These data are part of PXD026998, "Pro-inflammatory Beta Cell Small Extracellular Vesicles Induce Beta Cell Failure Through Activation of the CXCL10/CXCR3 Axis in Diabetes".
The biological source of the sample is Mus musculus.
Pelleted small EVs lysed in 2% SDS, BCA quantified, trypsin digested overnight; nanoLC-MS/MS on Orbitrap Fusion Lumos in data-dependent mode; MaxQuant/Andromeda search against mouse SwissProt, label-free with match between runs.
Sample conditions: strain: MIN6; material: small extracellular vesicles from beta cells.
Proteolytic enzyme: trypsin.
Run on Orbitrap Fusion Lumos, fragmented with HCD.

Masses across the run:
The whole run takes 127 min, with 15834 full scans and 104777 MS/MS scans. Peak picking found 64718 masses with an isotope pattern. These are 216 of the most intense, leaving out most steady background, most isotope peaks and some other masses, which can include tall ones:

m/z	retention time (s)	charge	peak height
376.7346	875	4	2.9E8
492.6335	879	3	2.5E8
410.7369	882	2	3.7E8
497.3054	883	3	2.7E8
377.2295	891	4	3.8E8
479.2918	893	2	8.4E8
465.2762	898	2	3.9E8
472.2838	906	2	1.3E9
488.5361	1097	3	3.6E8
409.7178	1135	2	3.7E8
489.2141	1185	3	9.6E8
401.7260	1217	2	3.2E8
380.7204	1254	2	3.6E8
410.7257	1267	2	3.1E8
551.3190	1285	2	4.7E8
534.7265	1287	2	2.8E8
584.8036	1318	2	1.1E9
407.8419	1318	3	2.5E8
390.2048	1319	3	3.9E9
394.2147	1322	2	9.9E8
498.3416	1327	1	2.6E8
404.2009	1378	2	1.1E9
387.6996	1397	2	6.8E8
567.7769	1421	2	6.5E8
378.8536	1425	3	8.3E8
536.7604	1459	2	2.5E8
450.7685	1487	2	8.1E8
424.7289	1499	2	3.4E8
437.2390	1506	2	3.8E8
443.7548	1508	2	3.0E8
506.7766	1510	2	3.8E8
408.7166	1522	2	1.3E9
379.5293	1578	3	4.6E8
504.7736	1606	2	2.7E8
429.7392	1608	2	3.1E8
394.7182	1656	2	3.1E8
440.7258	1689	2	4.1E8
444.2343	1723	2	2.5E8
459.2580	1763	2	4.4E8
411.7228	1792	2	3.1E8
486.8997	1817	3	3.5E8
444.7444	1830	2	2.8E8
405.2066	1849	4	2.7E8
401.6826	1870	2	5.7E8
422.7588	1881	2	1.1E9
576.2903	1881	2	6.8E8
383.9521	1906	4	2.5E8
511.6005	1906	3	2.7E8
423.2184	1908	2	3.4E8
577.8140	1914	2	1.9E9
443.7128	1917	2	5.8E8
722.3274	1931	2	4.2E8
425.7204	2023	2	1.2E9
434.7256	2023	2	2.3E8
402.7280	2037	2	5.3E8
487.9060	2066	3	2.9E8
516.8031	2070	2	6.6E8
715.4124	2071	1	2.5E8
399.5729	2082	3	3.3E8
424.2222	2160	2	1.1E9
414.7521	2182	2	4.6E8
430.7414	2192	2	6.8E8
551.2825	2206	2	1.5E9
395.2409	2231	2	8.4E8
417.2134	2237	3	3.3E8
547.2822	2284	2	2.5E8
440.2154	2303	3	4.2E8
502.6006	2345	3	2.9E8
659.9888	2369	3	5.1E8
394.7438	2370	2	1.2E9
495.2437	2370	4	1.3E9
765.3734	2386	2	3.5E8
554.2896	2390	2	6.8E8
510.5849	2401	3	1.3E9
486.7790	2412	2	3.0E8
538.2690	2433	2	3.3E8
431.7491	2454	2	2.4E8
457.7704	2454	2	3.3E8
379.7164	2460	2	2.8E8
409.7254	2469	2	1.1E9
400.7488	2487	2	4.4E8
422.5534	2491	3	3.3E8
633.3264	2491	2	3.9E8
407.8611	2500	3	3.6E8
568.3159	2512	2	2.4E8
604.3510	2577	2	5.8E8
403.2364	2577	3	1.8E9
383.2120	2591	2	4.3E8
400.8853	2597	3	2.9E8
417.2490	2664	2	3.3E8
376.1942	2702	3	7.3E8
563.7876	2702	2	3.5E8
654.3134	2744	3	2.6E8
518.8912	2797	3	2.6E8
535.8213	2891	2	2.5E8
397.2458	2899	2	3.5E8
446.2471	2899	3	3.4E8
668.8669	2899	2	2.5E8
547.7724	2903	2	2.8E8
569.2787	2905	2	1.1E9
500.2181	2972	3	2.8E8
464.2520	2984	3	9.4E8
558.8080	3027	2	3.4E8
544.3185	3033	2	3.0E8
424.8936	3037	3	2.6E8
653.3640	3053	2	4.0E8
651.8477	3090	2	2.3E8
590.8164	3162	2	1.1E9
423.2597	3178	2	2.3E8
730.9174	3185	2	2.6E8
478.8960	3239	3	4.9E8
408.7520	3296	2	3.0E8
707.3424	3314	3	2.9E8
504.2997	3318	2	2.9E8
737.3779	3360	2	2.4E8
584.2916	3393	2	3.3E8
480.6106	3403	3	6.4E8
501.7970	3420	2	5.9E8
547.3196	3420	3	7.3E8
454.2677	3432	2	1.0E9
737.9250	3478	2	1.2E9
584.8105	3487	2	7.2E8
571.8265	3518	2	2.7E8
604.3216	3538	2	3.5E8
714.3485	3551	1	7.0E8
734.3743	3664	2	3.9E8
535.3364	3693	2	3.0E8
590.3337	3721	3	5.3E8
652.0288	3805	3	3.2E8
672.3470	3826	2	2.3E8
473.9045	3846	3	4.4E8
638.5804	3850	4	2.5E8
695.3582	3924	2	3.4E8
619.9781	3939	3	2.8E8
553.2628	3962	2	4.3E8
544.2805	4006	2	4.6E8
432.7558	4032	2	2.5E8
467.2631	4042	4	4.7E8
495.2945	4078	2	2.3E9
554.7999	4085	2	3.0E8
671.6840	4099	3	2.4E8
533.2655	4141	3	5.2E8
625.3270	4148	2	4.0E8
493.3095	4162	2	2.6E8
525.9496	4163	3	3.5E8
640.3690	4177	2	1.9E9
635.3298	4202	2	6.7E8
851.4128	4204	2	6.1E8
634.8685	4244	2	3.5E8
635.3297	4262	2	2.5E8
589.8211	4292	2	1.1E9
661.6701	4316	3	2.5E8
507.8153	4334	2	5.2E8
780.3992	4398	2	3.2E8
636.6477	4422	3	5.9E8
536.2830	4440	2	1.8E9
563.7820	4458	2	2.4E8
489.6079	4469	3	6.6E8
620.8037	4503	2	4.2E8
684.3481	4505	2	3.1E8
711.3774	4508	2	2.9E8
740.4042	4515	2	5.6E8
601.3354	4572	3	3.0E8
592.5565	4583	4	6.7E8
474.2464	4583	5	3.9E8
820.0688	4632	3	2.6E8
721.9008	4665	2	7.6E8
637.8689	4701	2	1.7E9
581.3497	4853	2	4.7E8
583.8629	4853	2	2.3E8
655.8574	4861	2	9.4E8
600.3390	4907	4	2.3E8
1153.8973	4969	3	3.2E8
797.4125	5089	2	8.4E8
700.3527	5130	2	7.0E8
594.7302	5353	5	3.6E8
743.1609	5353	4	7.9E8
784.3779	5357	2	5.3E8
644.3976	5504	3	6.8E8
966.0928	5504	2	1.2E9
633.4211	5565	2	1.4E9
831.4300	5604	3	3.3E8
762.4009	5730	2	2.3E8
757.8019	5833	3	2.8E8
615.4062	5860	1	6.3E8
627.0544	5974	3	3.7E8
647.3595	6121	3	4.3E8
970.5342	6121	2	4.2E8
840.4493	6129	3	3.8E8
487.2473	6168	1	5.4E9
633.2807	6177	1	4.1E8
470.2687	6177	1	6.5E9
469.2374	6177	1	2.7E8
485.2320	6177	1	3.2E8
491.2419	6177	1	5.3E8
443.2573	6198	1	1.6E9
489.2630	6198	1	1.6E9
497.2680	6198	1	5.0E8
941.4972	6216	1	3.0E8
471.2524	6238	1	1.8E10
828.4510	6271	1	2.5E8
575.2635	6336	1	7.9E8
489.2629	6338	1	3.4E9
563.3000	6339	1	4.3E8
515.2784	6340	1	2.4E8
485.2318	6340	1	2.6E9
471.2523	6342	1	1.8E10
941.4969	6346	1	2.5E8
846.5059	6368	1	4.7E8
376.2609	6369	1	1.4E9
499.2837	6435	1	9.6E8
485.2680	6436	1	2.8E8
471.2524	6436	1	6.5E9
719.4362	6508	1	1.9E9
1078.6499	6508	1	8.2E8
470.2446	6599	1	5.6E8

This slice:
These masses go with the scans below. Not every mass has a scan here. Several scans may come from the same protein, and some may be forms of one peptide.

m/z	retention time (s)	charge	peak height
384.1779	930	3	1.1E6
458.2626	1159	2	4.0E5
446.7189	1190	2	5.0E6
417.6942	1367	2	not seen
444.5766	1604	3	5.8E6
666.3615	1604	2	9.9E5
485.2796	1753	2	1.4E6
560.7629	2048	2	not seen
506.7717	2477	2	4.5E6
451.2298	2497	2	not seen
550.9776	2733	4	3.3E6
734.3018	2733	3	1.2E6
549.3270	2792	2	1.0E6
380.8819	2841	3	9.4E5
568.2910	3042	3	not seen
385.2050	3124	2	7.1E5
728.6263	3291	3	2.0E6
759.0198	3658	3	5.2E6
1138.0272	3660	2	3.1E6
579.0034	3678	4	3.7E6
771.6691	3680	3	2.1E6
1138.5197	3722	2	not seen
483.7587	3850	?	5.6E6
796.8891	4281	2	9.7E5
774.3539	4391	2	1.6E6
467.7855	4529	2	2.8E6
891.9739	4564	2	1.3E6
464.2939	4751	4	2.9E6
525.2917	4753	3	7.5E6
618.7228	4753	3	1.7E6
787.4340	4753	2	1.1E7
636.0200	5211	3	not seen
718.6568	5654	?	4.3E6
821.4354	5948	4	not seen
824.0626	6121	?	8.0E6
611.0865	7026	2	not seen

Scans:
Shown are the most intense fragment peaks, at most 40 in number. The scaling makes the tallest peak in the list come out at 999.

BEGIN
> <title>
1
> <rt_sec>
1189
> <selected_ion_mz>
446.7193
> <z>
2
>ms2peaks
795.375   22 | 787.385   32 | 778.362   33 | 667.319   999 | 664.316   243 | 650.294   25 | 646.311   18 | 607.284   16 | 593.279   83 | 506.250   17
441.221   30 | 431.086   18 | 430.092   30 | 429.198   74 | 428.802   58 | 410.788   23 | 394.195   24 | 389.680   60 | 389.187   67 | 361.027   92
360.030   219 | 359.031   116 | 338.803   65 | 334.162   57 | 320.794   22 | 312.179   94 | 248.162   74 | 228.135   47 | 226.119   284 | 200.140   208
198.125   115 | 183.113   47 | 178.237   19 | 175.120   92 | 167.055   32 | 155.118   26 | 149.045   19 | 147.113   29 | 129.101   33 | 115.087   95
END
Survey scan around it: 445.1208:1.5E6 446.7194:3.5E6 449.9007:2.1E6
What each peak is:
175.120 → y1 +R
667.319 → y6
334.162 → y6++
226.119 → b2 +QP
650.294 → y6-NH3
198.125 → a2
Top hit: QPSGSFNR [35%]; else PQSGSFNR [10%]; else something unlisted [55%]

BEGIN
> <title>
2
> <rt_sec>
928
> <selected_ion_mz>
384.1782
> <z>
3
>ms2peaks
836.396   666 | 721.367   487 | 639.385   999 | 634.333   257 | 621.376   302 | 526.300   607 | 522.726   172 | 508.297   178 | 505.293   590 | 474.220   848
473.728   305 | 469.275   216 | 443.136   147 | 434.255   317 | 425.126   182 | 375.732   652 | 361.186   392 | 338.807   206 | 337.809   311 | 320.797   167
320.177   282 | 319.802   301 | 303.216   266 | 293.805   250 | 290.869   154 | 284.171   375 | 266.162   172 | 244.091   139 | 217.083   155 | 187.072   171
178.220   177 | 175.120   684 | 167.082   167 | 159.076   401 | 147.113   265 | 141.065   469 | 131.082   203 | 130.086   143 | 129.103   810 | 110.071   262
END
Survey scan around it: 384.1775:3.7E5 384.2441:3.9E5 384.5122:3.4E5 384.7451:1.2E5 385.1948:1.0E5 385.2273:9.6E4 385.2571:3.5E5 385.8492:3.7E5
What each peak is:
175.120 → y1 +R
303.216 → y2 +K
434.255 → y3 +M
505.293 → y4 +A
634.333 → y5 +E
721.367 → y6 +S
361.186 → y6++
836.396 → y7 +D
187.072 → b2 +AD
473.728 → y8-H2O++
474.220 → y8-NH3++
159.076 → a2
Top hit: ADQDSEAMKR [99%]

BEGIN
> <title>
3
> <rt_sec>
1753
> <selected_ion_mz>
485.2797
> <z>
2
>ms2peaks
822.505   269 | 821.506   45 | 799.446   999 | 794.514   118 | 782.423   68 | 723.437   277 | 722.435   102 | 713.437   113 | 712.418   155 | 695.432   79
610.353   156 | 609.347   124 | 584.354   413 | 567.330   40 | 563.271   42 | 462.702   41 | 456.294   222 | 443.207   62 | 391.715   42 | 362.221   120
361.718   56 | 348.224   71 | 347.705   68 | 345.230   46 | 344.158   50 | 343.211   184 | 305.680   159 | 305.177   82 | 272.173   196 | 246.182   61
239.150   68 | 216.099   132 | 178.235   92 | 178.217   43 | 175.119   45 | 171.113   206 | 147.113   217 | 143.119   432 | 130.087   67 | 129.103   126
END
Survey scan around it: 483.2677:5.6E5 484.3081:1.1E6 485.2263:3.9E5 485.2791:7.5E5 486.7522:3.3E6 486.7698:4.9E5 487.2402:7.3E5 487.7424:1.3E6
What each peak is:
175.119 → y1 +R
272.173 → y2 +P
343.211 → y3 +A
456.294 → y4 +L
584.354 → y5 +Q
712.418 → y6 +Q
799.446 → y7 +S
171.113 → b2 +AV
567.330 → y5-NH3
782.423 → y7-NH3
391.715 → y7-NH3++
143.119 → a2
216.099 → SQ internal
344.158 → SQQ internal
Top hit: AVSQQLAPR [99%]

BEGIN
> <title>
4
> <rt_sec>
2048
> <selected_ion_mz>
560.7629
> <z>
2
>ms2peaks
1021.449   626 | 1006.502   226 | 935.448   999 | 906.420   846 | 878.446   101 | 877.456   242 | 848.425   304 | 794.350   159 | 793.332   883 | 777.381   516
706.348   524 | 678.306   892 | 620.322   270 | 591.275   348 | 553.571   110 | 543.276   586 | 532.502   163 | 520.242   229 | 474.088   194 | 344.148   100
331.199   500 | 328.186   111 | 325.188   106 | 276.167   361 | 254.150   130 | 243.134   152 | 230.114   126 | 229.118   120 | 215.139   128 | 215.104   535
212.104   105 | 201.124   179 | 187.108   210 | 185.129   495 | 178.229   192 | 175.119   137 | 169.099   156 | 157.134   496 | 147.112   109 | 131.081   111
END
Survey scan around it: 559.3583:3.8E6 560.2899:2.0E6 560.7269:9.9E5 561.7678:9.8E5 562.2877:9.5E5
What each peak is:
175.119 → y1 +R
276.167 → y2 +T
520.242 → y4 +ED
591.275 → y5 +A
678.306 → y6 +S
793.332 → y7 +D
906.420 → y8 +L
1021.449 → y9 +D
215.104 → b2 +VD
328.186 → b3 +L
187.108 → a2
201.124 → DL-CO internal
229.118 → DL internal
344.148 → DLD internal
Top hit: VDLDSAEDTR [99%]

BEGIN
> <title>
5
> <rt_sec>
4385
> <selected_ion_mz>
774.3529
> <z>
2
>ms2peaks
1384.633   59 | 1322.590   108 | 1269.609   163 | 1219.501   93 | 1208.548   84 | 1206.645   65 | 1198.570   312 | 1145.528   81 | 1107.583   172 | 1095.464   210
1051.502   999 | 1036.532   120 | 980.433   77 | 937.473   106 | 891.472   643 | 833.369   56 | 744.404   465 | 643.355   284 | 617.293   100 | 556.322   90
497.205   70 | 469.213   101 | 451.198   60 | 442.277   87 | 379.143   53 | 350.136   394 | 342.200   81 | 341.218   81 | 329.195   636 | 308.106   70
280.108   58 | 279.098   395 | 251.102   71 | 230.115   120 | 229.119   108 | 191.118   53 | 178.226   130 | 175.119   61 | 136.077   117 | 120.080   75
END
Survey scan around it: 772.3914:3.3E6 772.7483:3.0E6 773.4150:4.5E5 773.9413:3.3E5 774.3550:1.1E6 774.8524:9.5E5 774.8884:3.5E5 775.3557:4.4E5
What each peak is:
175.119 → y1 +R
329.195 → y3 +PG
442.277 → y4 +L
556.322 → y5 +N
643.355 → y6 +S
744.404 → y7 +T
891.472 → y8 +F
1051.502 → y9 +C(+57.02)
1198.570 → y10 +F
1269.609 → y11 +A
1384.633 → y12 +D
279.098 → b2 +YD
350.136 → b3 +A
497.205 → b4 +F
1219.501 → b10
251.102 → a2
469.213 → a4
308.106 → FC(+57.02) internal
379.143 → AFC(+57.02) internal
120.080 → Imm-F
136.077 → Imm-Y
Top hit: YDAFC(+57.02)FTSNLPGR [99%]

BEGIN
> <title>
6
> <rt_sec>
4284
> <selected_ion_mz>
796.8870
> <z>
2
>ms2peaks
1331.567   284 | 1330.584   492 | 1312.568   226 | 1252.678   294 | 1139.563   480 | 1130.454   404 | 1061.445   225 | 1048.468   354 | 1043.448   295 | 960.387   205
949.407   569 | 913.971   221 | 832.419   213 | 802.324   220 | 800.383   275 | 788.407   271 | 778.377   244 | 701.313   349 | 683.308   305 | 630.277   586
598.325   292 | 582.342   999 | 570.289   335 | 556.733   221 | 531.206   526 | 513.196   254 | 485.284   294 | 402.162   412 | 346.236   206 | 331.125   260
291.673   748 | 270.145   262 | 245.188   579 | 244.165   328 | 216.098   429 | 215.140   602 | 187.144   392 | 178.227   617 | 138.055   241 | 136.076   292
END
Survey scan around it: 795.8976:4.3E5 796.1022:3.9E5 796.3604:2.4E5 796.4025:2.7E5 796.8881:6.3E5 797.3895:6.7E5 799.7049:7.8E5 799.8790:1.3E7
What each peak is:
245.188 → y2 +LL
346.236 → y3 +T
216.098 → b2 +SQ
331.125 → b3 +D
402.162 → b4 +A
531.206 → b5 +E
630.277 → b6 +V
802.324 → b8 +GD
960.387 → b10 +GT
1061.445 → b11 +T
513.196 → b5-H2O
1043.448 → b11-H2O
1130.454 → b12-H2O
1330.584 → b14-H2O
1331.567 → b14-NH3
Top hit: SQDAEVGDGTTSVTLL [99%]

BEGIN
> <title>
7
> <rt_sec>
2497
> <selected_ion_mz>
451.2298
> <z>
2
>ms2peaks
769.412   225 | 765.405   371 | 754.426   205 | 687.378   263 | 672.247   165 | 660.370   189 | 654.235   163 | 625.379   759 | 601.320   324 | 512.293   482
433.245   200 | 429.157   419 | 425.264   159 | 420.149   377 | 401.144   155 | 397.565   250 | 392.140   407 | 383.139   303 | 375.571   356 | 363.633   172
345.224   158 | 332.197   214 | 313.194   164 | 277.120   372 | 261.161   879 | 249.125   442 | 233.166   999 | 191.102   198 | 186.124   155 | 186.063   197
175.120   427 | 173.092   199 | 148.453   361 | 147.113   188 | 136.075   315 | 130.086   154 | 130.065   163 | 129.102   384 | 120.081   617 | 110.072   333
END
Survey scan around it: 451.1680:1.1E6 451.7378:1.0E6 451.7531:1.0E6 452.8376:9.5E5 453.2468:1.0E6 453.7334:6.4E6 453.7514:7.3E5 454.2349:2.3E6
What each peak is: no assignments
Top hit: no reliable match

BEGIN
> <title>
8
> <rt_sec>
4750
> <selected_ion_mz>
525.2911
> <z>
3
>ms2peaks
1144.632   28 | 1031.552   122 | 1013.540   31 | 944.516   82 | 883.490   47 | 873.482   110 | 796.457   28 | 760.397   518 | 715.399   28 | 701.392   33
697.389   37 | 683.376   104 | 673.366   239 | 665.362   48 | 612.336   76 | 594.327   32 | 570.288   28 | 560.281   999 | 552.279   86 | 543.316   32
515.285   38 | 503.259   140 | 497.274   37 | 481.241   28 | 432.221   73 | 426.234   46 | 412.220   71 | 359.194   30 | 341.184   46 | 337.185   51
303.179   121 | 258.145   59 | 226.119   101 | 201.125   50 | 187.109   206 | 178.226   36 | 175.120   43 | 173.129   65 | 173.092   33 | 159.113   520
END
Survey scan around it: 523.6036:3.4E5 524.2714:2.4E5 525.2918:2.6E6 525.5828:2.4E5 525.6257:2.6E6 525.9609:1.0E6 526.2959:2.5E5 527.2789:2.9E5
What each peak is:
175.120 → y1 +R
303.179 → y2 +Q
432.221 → y3 +E
503.259 → y4 +A
560.281 → y5 +G
673.366 → y6 +L
337.185 → y6++
760.397 → y7 +S
873.482 → y8 +L
944.516 → y9 +A
1031.552 → y10 +S
1144.632 → y11 +L
187.109 → b2 +SV
258.145 → b3 +A
359.194 → b4 +T
543.316 → b6 +AL
701.392 → b8 +SA
1013.540 → y10-H2O
341.184 → b4-H2O
412.220 → b5-H2O
612.336 → b7-H2O
683.376 → b8-H2O
796.457 → b9-H2O
883.490 → b10-H2O
159.113 → a2
173.092 → AT internal
173.129 → LS-CO internal
201.125 → LS internal
Top hit: SVATALSALSLGAEQR [99%]

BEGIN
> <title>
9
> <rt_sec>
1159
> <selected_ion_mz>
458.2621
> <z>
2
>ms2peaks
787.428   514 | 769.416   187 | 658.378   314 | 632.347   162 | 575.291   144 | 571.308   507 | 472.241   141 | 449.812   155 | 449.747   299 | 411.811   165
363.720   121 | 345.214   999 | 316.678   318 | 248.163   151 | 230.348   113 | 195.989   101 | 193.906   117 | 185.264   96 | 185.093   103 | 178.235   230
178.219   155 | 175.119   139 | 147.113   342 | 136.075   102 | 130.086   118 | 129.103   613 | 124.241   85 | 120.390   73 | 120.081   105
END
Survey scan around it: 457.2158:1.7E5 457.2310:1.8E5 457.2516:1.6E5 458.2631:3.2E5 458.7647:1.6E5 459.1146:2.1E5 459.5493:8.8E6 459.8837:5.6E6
What each peak is:
147.113 → y1 +K
248.163 → y2 +T
345.214 → y3 +P
658.378 → y6 +VVD
787.428 → y7 +E
571.308 → b5
769.416 → b7 +PT
129.103 → y1-H2O
130.086 → y1-NH3
449.747 → parent-NH3++
Top hit: KEVVDPTK [99%]

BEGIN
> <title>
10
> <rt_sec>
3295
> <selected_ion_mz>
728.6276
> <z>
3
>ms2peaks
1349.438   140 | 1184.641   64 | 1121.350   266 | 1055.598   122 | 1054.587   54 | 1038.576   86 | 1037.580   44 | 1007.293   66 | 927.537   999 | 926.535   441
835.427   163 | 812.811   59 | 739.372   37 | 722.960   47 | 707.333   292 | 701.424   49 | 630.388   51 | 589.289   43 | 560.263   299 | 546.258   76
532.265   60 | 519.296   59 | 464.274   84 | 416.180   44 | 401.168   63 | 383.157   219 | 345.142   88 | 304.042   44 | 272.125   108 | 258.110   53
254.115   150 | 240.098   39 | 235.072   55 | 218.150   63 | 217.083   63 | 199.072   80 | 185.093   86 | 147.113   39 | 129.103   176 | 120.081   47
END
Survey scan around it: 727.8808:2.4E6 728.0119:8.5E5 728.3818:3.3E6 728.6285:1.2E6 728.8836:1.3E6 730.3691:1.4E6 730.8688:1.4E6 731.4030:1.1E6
What each peak is:
560.263 → y4
707.333 → y5 +F
835.427 → y6 +K
532.265 → y8++ +PM
589.289 → y9++ +N
304.042 → b2 +C(+39.99)C(+57.02)
1007.293 → b8
1121.350 → b9 +N
1349.438 → b11 +PM
812.811 → b13++ +KF
272.125 → y4-NH3++
722.960 → parent-NH3+++
120.081 → Imm-F
Top hit: C(+39.99)C(+57.02)EDGMRDNPMKFPC(+57.02)QR [40%]; else something unlisted [60%]

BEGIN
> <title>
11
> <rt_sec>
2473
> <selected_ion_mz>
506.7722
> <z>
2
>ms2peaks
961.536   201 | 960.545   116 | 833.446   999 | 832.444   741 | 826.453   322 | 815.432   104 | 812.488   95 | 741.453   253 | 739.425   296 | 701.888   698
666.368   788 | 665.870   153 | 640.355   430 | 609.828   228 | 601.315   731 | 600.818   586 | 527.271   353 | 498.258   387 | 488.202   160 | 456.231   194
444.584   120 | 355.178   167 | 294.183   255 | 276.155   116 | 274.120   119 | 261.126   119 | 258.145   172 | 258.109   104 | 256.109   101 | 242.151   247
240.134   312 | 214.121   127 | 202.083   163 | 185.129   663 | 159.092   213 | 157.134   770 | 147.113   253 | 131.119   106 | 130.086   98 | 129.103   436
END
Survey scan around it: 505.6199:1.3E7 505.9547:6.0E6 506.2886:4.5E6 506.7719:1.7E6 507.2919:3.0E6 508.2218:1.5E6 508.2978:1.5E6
What each peak is:
456.231 → y4
527.271 → y5 +A
640.355 → y6 +L
739.425 → y7 +V
826.453 → y8 +S
274.120 → b2 +WS
256.109 → b2-H2O
355.178 → b3-H2O
498.258 → parent-NH3++
242.151 → LAG internal
159.092 → Imm-W
Top hit: WSVLAGHSR [99%]

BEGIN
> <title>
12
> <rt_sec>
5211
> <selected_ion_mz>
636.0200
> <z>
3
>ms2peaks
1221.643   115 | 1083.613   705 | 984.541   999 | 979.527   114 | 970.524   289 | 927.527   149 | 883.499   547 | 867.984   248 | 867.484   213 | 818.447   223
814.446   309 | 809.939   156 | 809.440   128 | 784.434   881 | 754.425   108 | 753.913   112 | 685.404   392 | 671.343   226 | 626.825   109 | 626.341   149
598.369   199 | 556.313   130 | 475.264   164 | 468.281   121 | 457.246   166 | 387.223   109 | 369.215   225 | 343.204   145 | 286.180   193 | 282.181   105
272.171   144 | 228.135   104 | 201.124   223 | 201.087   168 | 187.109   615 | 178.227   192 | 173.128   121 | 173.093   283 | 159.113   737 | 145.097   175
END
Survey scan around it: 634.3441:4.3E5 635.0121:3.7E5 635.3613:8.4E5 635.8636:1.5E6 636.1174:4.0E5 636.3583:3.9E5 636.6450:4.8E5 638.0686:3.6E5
What each peak is:
475.264 → y5
685.404 → y7 +PL
343.204 → y7++
814.446 → y8 +E
927.527 → y9 +I
753.913 → y14++
867.484 → y16++ +VQ
173.093 → b2 +TA
979.527 → b9
1221.643 → b11 +IE
457.246 → y5-H2O
809.440 → y15-NH3++
145.097 → a2
282.181 → PLA internal
369.215 → PLAS internal
809.939 → y15-NH3++ isotope
867.984 → y16++ isotope
Top hit: TAVQEISHLIEPLASAAR [90%]

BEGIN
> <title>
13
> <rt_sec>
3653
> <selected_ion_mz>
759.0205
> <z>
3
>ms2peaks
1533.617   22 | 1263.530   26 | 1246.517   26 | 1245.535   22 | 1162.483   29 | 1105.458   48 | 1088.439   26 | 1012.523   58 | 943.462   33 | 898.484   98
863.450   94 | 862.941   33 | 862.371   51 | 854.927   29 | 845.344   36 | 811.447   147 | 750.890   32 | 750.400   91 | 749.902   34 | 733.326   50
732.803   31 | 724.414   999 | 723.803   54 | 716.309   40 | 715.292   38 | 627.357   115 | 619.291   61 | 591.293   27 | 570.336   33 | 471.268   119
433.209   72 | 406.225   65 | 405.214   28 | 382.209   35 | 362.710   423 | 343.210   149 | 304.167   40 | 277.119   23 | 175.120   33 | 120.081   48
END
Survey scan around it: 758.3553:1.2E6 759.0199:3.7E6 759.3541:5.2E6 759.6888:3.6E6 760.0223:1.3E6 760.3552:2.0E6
What each peak is:
175.120 → y1 +R
343.210 → y3 +PA
471.268 → y4 +Q
570.336 → y5 +V
627.357 → y6 +G
724.414 → y7 +P
362.710 → y7++
811.447 → y8 +S
406.225 → y8++
898.484 → y9 +S
1012.523 → y10 +N
304.167 → b3 +VGF
433.209 → b4 +E
619.291 → b5 +W
733.326 → b6 +N
862.371 → b7 +E
1105.458 → b10 +DGA
1162.483 → b11 +G
1263.530 → b12 +T
716.309 → b6-NH3
845.344 → b7-NH3
1088.439 → b10-NH3
1245.535 → b12-H2O
1246.517 → b12-NH3
1533.617 → b15-H2O
405.214 → a4
591.293 → a5
277.119 → FE internal
382.209 → PGVQ internal
120.081 → Imm-F
Top hit: VGFEWNEDGAGTNSSPGVQPAR [99%]

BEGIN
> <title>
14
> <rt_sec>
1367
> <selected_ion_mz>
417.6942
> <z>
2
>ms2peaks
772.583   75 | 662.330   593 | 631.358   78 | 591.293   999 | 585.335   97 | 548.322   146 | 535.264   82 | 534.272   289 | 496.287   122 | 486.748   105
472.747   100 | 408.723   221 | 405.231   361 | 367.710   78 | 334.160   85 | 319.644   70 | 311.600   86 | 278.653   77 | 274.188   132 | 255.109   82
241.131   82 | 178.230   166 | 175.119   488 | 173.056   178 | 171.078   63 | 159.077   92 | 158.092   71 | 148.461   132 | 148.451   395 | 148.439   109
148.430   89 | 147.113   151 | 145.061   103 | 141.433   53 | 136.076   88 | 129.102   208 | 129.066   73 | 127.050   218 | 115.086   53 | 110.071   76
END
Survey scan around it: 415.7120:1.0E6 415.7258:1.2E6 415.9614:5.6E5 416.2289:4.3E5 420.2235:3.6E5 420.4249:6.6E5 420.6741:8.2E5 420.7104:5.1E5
What each peak is:
175.119 → y1 +R
274.188 → y2 +V
405.231 → y3 +M
534.272 → y4 +E
591.293 → y5 +G
662.330 → y6 +A
173.056 → b2 +GD
158.092 → y1-NH3
145.061 → a2
129.066 → AG internal
Top hit: GDAGEMVR [99%]

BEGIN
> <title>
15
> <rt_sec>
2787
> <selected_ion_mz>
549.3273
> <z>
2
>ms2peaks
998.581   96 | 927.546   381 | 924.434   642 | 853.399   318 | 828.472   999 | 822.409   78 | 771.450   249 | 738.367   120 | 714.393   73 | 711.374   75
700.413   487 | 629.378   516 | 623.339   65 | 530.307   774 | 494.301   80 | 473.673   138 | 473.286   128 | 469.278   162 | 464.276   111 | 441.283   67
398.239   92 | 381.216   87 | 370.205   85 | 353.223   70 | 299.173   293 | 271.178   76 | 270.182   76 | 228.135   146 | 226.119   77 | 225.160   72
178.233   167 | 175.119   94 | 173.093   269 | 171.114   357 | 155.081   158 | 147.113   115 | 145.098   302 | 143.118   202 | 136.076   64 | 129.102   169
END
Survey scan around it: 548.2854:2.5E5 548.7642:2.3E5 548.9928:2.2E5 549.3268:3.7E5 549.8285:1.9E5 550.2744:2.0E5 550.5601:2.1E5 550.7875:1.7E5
What each peak is:
175.119 → y1 +R
473.286 → y5
530.307 → y6 +G
629.378 → y7 +V
700.413 → y8 +A
771.450 → y9 +A
828.472 → y10 +G
927.546 → y11 +V
464.276 → y11++
998.581 → y12 +A
171.114 → b2 +VA
270.182 → b3 +V
398.239 → b5 +GA
469.278 → b6 +A
271.178 → y2-NH3
143.118 → a2
441.283 → a6
228.135 → AVG internal
299.173 → AVGA internal
Top hit: VAVGAAVGGAGLR [99%]

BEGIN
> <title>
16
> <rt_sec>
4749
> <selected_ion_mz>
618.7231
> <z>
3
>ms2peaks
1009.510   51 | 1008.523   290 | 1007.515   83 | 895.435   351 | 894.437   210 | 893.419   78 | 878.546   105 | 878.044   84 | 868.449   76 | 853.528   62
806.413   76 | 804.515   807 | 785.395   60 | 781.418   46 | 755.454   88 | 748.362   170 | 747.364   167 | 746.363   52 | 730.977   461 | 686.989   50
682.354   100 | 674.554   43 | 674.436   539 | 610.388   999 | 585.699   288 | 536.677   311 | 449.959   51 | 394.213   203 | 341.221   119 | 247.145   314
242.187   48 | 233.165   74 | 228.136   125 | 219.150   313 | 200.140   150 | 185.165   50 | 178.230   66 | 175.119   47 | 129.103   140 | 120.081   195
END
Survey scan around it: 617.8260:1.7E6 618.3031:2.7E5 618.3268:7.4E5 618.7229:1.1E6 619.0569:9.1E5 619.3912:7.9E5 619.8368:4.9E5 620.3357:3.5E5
What each peak is:
175.119 → y1 +R
853.528 → y9
610.388 → y12++ +PLR
674.436 → y13++ +K
730.977 → y14++ +L
804.515 → y15++ +F
536.677 → y15+++
878.044 → y16++ +F
585.699 → y16+++
247.145 → b2 +VF
394.213 → b3 +F
219.150 → a2
228.136 → GAV internal
242.187 → LK internal
120.081 → Imm-F
878.546 → y16++ isotope
Top hit: VFFLKPLRPVALAGAVR [99%]

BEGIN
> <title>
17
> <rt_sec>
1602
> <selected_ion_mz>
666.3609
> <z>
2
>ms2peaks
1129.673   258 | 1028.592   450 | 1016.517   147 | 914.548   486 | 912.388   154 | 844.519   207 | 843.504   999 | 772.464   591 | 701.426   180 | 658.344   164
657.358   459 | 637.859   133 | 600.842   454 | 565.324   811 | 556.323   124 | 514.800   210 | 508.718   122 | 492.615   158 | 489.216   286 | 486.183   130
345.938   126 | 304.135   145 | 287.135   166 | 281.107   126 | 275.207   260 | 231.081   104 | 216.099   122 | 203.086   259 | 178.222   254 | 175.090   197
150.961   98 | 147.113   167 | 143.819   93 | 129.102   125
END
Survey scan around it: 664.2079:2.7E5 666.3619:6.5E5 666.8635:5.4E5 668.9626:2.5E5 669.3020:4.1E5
What each peak is:
147.113 → y1 +K
275.207 → y2 +K
772.464 → y7
843.504 → y8 +A
914.548 → y9 +A
1028.592 → y10 +N
514.800 → y10++
565.324 → y11++ +T
600.842 → y12++ +A
203.086 → b2 +MA
304.135 → b3 +T
489.216 → b5 +NA
129.102 → y1-H2O
556.323 → y11-H2O++
175.090 → a2
657.358 → parent-H2O++
216.099 → TN internal
287.135 → ATN internal
Top hit: MATNAAAQNAIKK [99%]

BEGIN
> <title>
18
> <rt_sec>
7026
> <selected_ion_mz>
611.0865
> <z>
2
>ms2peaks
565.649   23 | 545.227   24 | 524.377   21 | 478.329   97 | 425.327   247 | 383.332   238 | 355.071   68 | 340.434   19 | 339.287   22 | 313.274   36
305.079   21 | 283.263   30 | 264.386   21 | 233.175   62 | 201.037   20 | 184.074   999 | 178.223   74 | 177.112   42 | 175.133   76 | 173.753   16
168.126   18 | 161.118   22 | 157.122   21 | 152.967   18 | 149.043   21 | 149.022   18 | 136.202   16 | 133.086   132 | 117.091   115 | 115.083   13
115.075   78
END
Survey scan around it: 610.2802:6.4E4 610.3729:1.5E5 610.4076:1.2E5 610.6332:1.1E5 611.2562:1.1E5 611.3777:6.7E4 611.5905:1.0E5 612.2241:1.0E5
What each peak is: no assignments
Top hit: not identified

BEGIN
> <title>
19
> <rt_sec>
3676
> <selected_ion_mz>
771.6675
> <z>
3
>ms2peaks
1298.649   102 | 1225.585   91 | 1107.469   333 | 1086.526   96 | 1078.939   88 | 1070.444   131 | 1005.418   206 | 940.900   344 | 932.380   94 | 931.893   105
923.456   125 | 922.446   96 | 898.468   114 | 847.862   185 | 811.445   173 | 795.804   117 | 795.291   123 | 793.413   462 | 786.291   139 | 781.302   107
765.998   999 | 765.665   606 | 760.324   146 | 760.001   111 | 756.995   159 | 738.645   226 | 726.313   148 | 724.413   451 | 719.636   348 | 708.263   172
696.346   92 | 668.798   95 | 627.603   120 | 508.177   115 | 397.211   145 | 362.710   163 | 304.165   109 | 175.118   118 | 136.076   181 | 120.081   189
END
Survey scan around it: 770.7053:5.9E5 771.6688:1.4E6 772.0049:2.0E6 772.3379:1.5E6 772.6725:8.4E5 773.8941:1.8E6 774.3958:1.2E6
Relative to scan 13, this peptide measures about 37.94 Da heavier. Recurring here: scan 13's b3, y1, y7, y7++, y8 and y9.
What each peak is:
175.118 → y1 +R
724.413 → y7
362.710 → y7++
811.445 → y8 +S
898.468 → y9 +S
1298.649 → y14
726.313 → y15++ +D(+37.95)
847.862 → y17++ +NE
940.900 → y18++ +W
1005.418 → y19++ +E
1078.939 → y20++ +F
719.636 → y20+++
1107.469 → y21++ +G
738.645 → y21+++
304.165 → b3 +VGF
931.893 → y18-H2O++
932.380 → y18-NH3++
1070.444 → y20-NH3++
765.665 → parent-H2O+++
765.998 → parent-NH3+++
120.081 → Imm-F
Top hit: VGFEWNEDGAGTNSSPGVQPAR and a calcium ion in place of two protons (+37.947 Da), position not fixed by the fragments [90%]

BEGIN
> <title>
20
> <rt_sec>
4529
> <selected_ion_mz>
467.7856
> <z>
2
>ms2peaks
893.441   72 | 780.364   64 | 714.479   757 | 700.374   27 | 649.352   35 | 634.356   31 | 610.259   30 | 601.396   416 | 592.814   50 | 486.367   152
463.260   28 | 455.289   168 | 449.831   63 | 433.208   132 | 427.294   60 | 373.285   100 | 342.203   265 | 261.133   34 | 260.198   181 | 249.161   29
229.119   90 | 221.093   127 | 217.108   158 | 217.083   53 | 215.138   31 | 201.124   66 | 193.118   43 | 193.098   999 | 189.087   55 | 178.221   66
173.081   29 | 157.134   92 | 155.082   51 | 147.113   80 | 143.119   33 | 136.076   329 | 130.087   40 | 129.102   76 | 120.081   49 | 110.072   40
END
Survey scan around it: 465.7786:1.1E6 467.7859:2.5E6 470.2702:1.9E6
What each peak is:
147.113 → y1 +K
260.198 → y2 +L
373.285 → y3 +I
486.367 → y4 +I
601.396 → y5 +D
714.479 → y6 +I
221.093 → b2 +GY
129.102 → y1-H2O
130.087 → y1-NH3
193.098 → a2
201.124 → ID-CO internal
229.119 → ID internal
342.203 → IDI internal
455.289 → IDII internal
136.076 → Imm-Y
Top hit: GYIDIILK [99%]

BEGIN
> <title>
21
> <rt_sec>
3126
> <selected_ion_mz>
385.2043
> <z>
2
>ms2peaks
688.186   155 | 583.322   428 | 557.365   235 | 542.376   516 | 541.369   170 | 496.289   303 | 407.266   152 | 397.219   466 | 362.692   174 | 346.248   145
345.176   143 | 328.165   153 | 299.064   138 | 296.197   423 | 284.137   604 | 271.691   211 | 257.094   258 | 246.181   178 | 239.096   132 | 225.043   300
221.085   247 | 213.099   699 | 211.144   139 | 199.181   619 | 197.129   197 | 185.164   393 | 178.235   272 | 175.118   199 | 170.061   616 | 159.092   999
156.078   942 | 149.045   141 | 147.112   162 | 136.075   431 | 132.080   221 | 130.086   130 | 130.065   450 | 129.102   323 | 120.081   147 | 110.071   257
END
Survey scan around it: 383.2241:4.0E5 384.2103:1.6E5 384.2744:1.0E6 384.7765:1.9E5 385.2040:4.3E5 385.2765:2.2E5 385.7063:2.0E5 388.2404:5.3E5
Relative to scan 11, the neutral mass is about 243.14 Da lighter. Moved by the same mass: that scan's y4 to 213.099 (y2 here), y5 to 284.137 (y3 here), y6 to 397.219 (y4 here), y7 to 496.289 (y5 here), y8 to 583.322 (y6 here).
What each peak is:
156.078 → y1 +H
213.099 → y2 +G
284.137 → y3 +A
397.219 → y4 +L
496.289 → y5 +V
583.322 → y6 +S
110.071 → Imm-H
159.092 → Imm-W
Top hit: WSVLAGH [99%]

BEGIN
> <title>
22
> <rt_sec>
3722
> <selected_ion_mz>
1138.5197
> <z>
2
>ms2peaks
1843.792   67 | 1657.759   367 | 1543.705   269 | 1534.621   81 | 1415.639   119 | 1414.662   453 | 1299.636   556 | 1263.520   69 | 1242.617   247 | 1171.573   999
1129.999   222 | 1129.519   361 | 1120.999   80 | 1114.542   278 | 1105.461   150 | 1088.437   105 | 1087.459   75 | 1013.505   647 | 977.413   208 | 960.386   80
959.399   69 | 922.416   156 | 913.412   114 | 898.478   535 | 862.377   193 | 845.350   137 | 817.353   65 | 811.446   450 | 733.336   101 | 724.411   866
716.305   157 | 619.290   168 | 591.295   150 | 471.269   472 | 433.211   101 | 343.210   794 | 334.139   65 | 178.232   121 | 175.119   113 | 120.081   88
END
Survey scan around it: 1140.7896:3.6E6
Compared with scan 13, this peptide measures about 0.99 Da heavier. The peaks in common include scan 13's b10, b12, y1, y3, y4, y7, y8 and y9. Moved by the same mass: scan 13's y10 to 1013.505.
What each peak is:
175.119 → y1 +R
343.210 → y3 +PA
471.269 → y4 +Q
724.411 → y7 +PGV
811.446 → y8 +S
898.478 → y9 +S
1013.505 → y10 +N(+0.98)
1114.542 → y11 +T
1171.573 → y12 +G
1242.617 → y13 +A
1299.636 → y14 +G
1414.662 → y15 +D
1543.705 → y16 +E
1657.759 → y17 +N
922.416 → y18++ +W
433.211 → b4
619.290 → b5 +W
733.336 → b6 +N
862.377 → b7 +E
977.413 → b8 +D
1105.461 → b10 +GA
1263.520 → b12 +GT
913.412 → y18-H2O++
716.305 → b6-NH3
845.350 → b7-NH3
959.399 → b8-H2O
960.386 → b8-NH3
1087.459 → b10-H2O
1088.437 → b10-NH3
1534.621 → b15-H2O
591.295 → a5
1129.519 → parent-H2O++
1129.999 → parent-NH3++
334.139 → GFE internal
120.081 → Imm-F
Top hit: VGFEWNEDGAGTN(+0.98)SSPGVQPAR [99%]

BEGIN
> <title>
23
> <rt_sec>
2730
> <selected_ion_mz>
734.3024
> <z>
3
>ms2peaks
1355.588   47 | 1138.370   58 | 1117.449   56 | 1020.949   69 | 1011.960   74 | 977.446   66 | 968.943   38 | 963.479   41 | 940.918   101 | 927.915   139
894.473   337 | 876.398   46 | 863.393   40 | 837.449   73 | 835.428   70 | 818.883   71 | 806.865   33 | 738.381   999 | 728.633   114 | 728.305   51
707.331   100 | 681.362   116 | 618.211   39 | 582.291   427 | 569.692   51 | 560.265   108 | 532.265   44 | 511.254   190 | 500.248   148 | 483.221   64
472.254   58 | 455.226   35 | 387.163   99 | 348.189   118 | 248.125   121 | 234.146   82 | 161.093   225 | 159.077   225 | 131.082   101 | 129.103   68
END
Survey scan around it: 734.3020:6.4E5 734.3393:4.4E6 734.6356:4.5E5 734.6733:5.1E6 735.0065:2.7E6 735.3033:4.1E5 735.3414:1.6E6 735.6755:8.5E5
What each peak is:
560.265 → y4
707.331 → y5 +F
835.428 → y6 +K
532.265 → y8++ +PM
818.883 → y13++
876.398 → y14++ +D
940.918 → y15++ +E
1138.370 → b9
569.692 → b9++
728.305 → parent-H2O+++
728.633 → parent-NH3+++
Top hit: C(+57.02)C(+57.02)EDGMRDNPMKFPC(+57.02)QR [99%]

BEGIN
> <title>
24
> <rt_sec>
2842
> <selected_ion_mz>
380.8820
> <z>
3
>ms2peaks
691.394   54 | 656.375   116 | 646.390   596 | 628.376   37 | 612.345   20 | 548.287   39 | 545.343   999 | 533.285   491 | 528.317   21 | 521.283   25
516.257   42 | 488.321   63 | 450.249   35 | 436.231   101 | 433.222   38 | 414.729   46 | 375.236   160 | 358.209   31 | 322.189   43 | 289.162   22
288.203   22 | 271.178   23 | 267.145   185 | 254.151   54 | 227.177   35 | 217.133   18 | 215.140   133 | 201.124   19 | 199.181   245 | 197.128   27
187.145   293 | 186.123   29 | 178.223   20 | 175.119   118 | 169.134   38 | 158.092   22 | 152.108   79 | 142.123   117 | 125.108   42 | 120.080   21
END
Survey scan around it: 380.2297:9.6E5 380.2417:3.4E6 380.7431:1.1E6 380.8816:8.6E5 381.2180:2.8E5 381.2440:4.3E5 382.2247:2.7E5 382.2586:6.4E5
What each peak is:
175.119 → y1 +R
322.189 → y2 +F
521.283 → y4 +AQ
414.729 → y7++ +HGL
450.249 → b4
691.394 → b7 +GLA
158.092 → y1-NH3
433.222 → b4-NH3
186.123 → a2
120.080 → Imm-F
Top hit: NVVHGLAQFR [90%]

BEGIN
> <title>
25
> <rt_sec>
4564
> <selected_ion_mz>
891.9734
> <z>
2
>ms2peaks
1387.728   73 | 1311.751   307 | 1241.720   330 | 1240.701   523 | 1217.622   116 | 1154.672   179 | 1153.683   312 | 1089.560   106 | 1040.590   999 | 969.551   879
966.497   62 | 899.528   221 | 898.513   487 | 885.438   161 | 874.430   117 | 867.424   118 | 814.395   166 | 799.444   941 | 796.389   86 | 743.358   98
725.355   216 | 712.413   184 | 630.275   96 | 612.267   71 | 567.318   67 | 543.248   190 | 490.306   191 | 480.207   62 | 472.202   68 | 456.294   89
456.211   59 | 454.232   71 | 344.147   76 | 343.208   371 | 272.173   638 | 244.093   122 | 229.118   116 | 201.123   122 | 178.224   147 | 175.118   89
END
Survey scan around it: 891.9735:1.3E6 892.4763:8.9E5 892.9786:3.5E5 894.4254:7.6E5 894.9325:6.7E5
Relative to scan 3, the neutral mass is about 813.39 Da heavier. Shared peaks include scan 3's y1, y2, y3, y4, y6 and y7.
What each peak is:
175.118 → y1 +R
272.173 → y2 +P
343.208 → y3 +A
456.294 → y4 +L
712.413 → y6 +QQ
799.444 → y7 +S
898.513 → y8 +V
969.551 → y9 +A
1040.590 → y10 +A
1153.683 → y11 +L
1240.701 → y12 +S
1311.751 → y13 +A
229.118 → b2 +DL
344.147 → b3 +D
472.202 → b4 +Q
543.248 → b5 +A
630.275 → b6 +S
743.358 → b7 +L
814.395 → b8 +A
885.438 → b9 +A
567.318 → y5-NH3
612.267 → b6-H2O
725.355 → b7-H2O
796.389 → b8-H2O
867.424 → b9-H2O
966.497 → b10-H2O
201.123 → a2
244.093 → DQ internal
Top hit: DLDQASLAAVSQQLAPR [99%]
Another precursor seems to contribute: ADPLGLQAEQDGVPVFK, charge 2, m/z 892.47; its peaks: b5 454.232, y4 490.306, y10 1089.560, y11 1217.622, y13 1387.728

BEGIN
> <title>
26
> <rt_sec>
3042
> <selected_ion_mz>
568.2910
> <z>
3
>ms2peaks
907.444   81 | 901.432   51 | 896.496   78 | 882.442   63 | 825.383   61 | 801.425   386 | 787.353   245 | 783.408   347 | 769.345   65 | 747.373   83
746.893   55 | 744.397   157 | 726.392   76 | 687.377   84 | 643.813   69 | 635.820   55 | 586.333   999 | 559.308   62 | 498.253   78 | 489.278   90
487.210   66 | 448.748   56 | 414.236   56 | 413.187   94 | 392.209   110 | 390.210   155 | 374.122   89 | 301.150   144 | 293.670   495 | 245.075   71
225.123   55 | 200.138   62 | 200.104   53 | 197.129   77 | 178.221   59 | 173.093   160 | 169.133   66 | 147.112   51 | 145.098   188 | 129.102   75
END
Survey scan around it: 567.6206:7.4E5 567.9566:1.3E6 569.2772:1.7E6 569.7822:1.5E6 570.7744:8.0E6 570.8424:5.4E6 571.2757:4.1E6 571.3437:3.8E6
What each peak is: no assignments
Top hit: no peptide assigned

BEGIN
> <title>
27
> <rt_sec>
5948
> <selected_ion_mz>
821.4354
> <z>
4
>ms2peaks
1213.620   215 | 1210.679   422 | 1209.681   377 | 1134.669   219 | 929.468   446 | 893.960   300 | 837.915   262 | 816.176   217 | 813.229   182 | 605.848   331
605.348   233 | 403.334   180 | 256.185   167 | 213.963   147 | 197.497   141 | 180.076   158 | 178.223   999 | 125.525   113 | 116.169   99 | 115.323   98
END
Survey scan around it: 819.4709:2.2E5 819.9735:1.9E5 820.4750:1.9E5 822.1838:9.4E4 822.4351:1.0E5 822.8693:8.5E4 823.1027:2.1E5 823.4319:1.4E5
What each peak is: no assignments
Top hit: no peptide assigned

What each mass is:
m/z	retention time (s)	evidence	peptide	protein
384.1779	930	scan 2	ADQDSEAMKR	Tln1 (or a close relative)
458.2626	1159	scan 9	KEVVDPTK	-
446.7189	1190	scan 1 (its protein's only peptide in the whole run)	QPSGSFNR (only a guess)	Lmod1, if the peptide is right (rests on one peptide)
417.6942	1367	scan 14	GDAGEMVR	Tln1 (or a close relative)
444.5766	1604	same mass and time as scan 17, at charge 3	MATNAAAQNAIKK	Tln1
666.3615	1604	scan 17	MATNAAAQNAIKK	Tln1
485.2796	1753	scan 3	AVSQQLAPR	Tln1
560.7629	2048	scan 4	VDLDSAEDTR	Dennd4c
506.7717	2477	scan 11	WSVLAGHSR	Tln1
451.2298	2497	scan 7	not assigned	-
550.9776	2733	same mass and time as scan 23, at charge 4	C(+57.02)C(+57.02)EDGMRDNPMKFPC(+57.02)QR	-
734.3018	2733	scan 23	C(+57.02)C(+57.02)EDGMRDNPMKFPC(+57.02)QR	-
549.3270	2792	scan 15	VAVGAAVGGAGLR	Syt5
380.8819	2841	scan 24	NVVHGLAQFR	Dennd4c
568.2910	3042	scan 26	not assigned	-
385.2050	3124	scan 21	WSVLAGH	Tln1 (or a close relative)
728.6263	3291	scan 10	C(+39.99)C(+57.02)EDGMRDNPMKFPC(+57.02)QR (only a guess)	-
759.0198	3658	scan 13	VGFEWNEDGAGTNSSPGVQPAR	-
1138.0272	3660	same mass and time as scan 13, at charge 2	VGFEWNEDGAGTNSSPGVQPAR	-
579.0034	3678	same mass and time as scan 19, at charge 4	VGFEWNEDGAGTNSSPGVQPAR with a calcium ion in place of two protons (+37.947 Da) (unlocalised)	-
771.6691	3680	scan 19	VGFEWNEDGAGTNSSPGVQPAR and a calcium ion in place of two protons (+37.947 Da), position not fixed by the fragments	-
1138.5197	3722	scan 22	VGFEWNEDGAGTN(+0.98)SSPGVQPAR	-
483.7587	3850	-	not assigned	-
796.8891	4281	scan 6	SQDAEVGDGTTSVTLL	Cct7
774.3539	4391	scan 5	YDAFC(+57.02)FTSNLPGR	Hapln4
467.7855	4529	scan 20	GYIDIILK	Tln1 (or a close relative)
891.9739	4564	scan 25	DLDQASLAAVSQQLAPR	Tln1
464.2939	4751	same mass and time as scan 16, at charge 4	VFFLKPLRPVALAGAVR	Hapln4
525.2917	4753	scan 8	SVATALSALSLGAEQR	-
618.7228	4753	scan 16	VFFLKPLRPVALAGAVR	Hapln4
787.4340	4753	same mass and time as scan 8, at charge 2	SVATALSALSLGAEQR	-
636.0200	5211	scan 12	TAVQEISHLIEPLASAAR	Tln1
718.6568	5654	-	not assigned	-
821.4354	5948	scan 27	not assigned	-
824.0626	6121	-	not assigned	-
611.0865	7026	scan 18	not assigned	-

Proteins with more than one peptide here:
- Scans 2, 3, 11, 12, 14, 17, 20, 21 and 25: 9 peptides of Talin-1 (Tln1, P26039). These scans cover residues 394-401, 817-824, 899-911, 1630-1638, 1674-1690, 1704-1721 and 2446-2455 of its 2541 residues. 4 of the peptides could also come from a close relative.
- Scans 4 and 24: 2 peptides of DENN domain-containing protein 4C (Dennd4c, A6H8H2). These scans cover residues 663-672 and 885-894 of its 1906 residues.
- Scans 5 and 16: 2 peptides of Hyaluronan and proteoglycan link protein 4 (Hapln4, Q80WM4). These scans cover residues 260-289 of its 400 residues.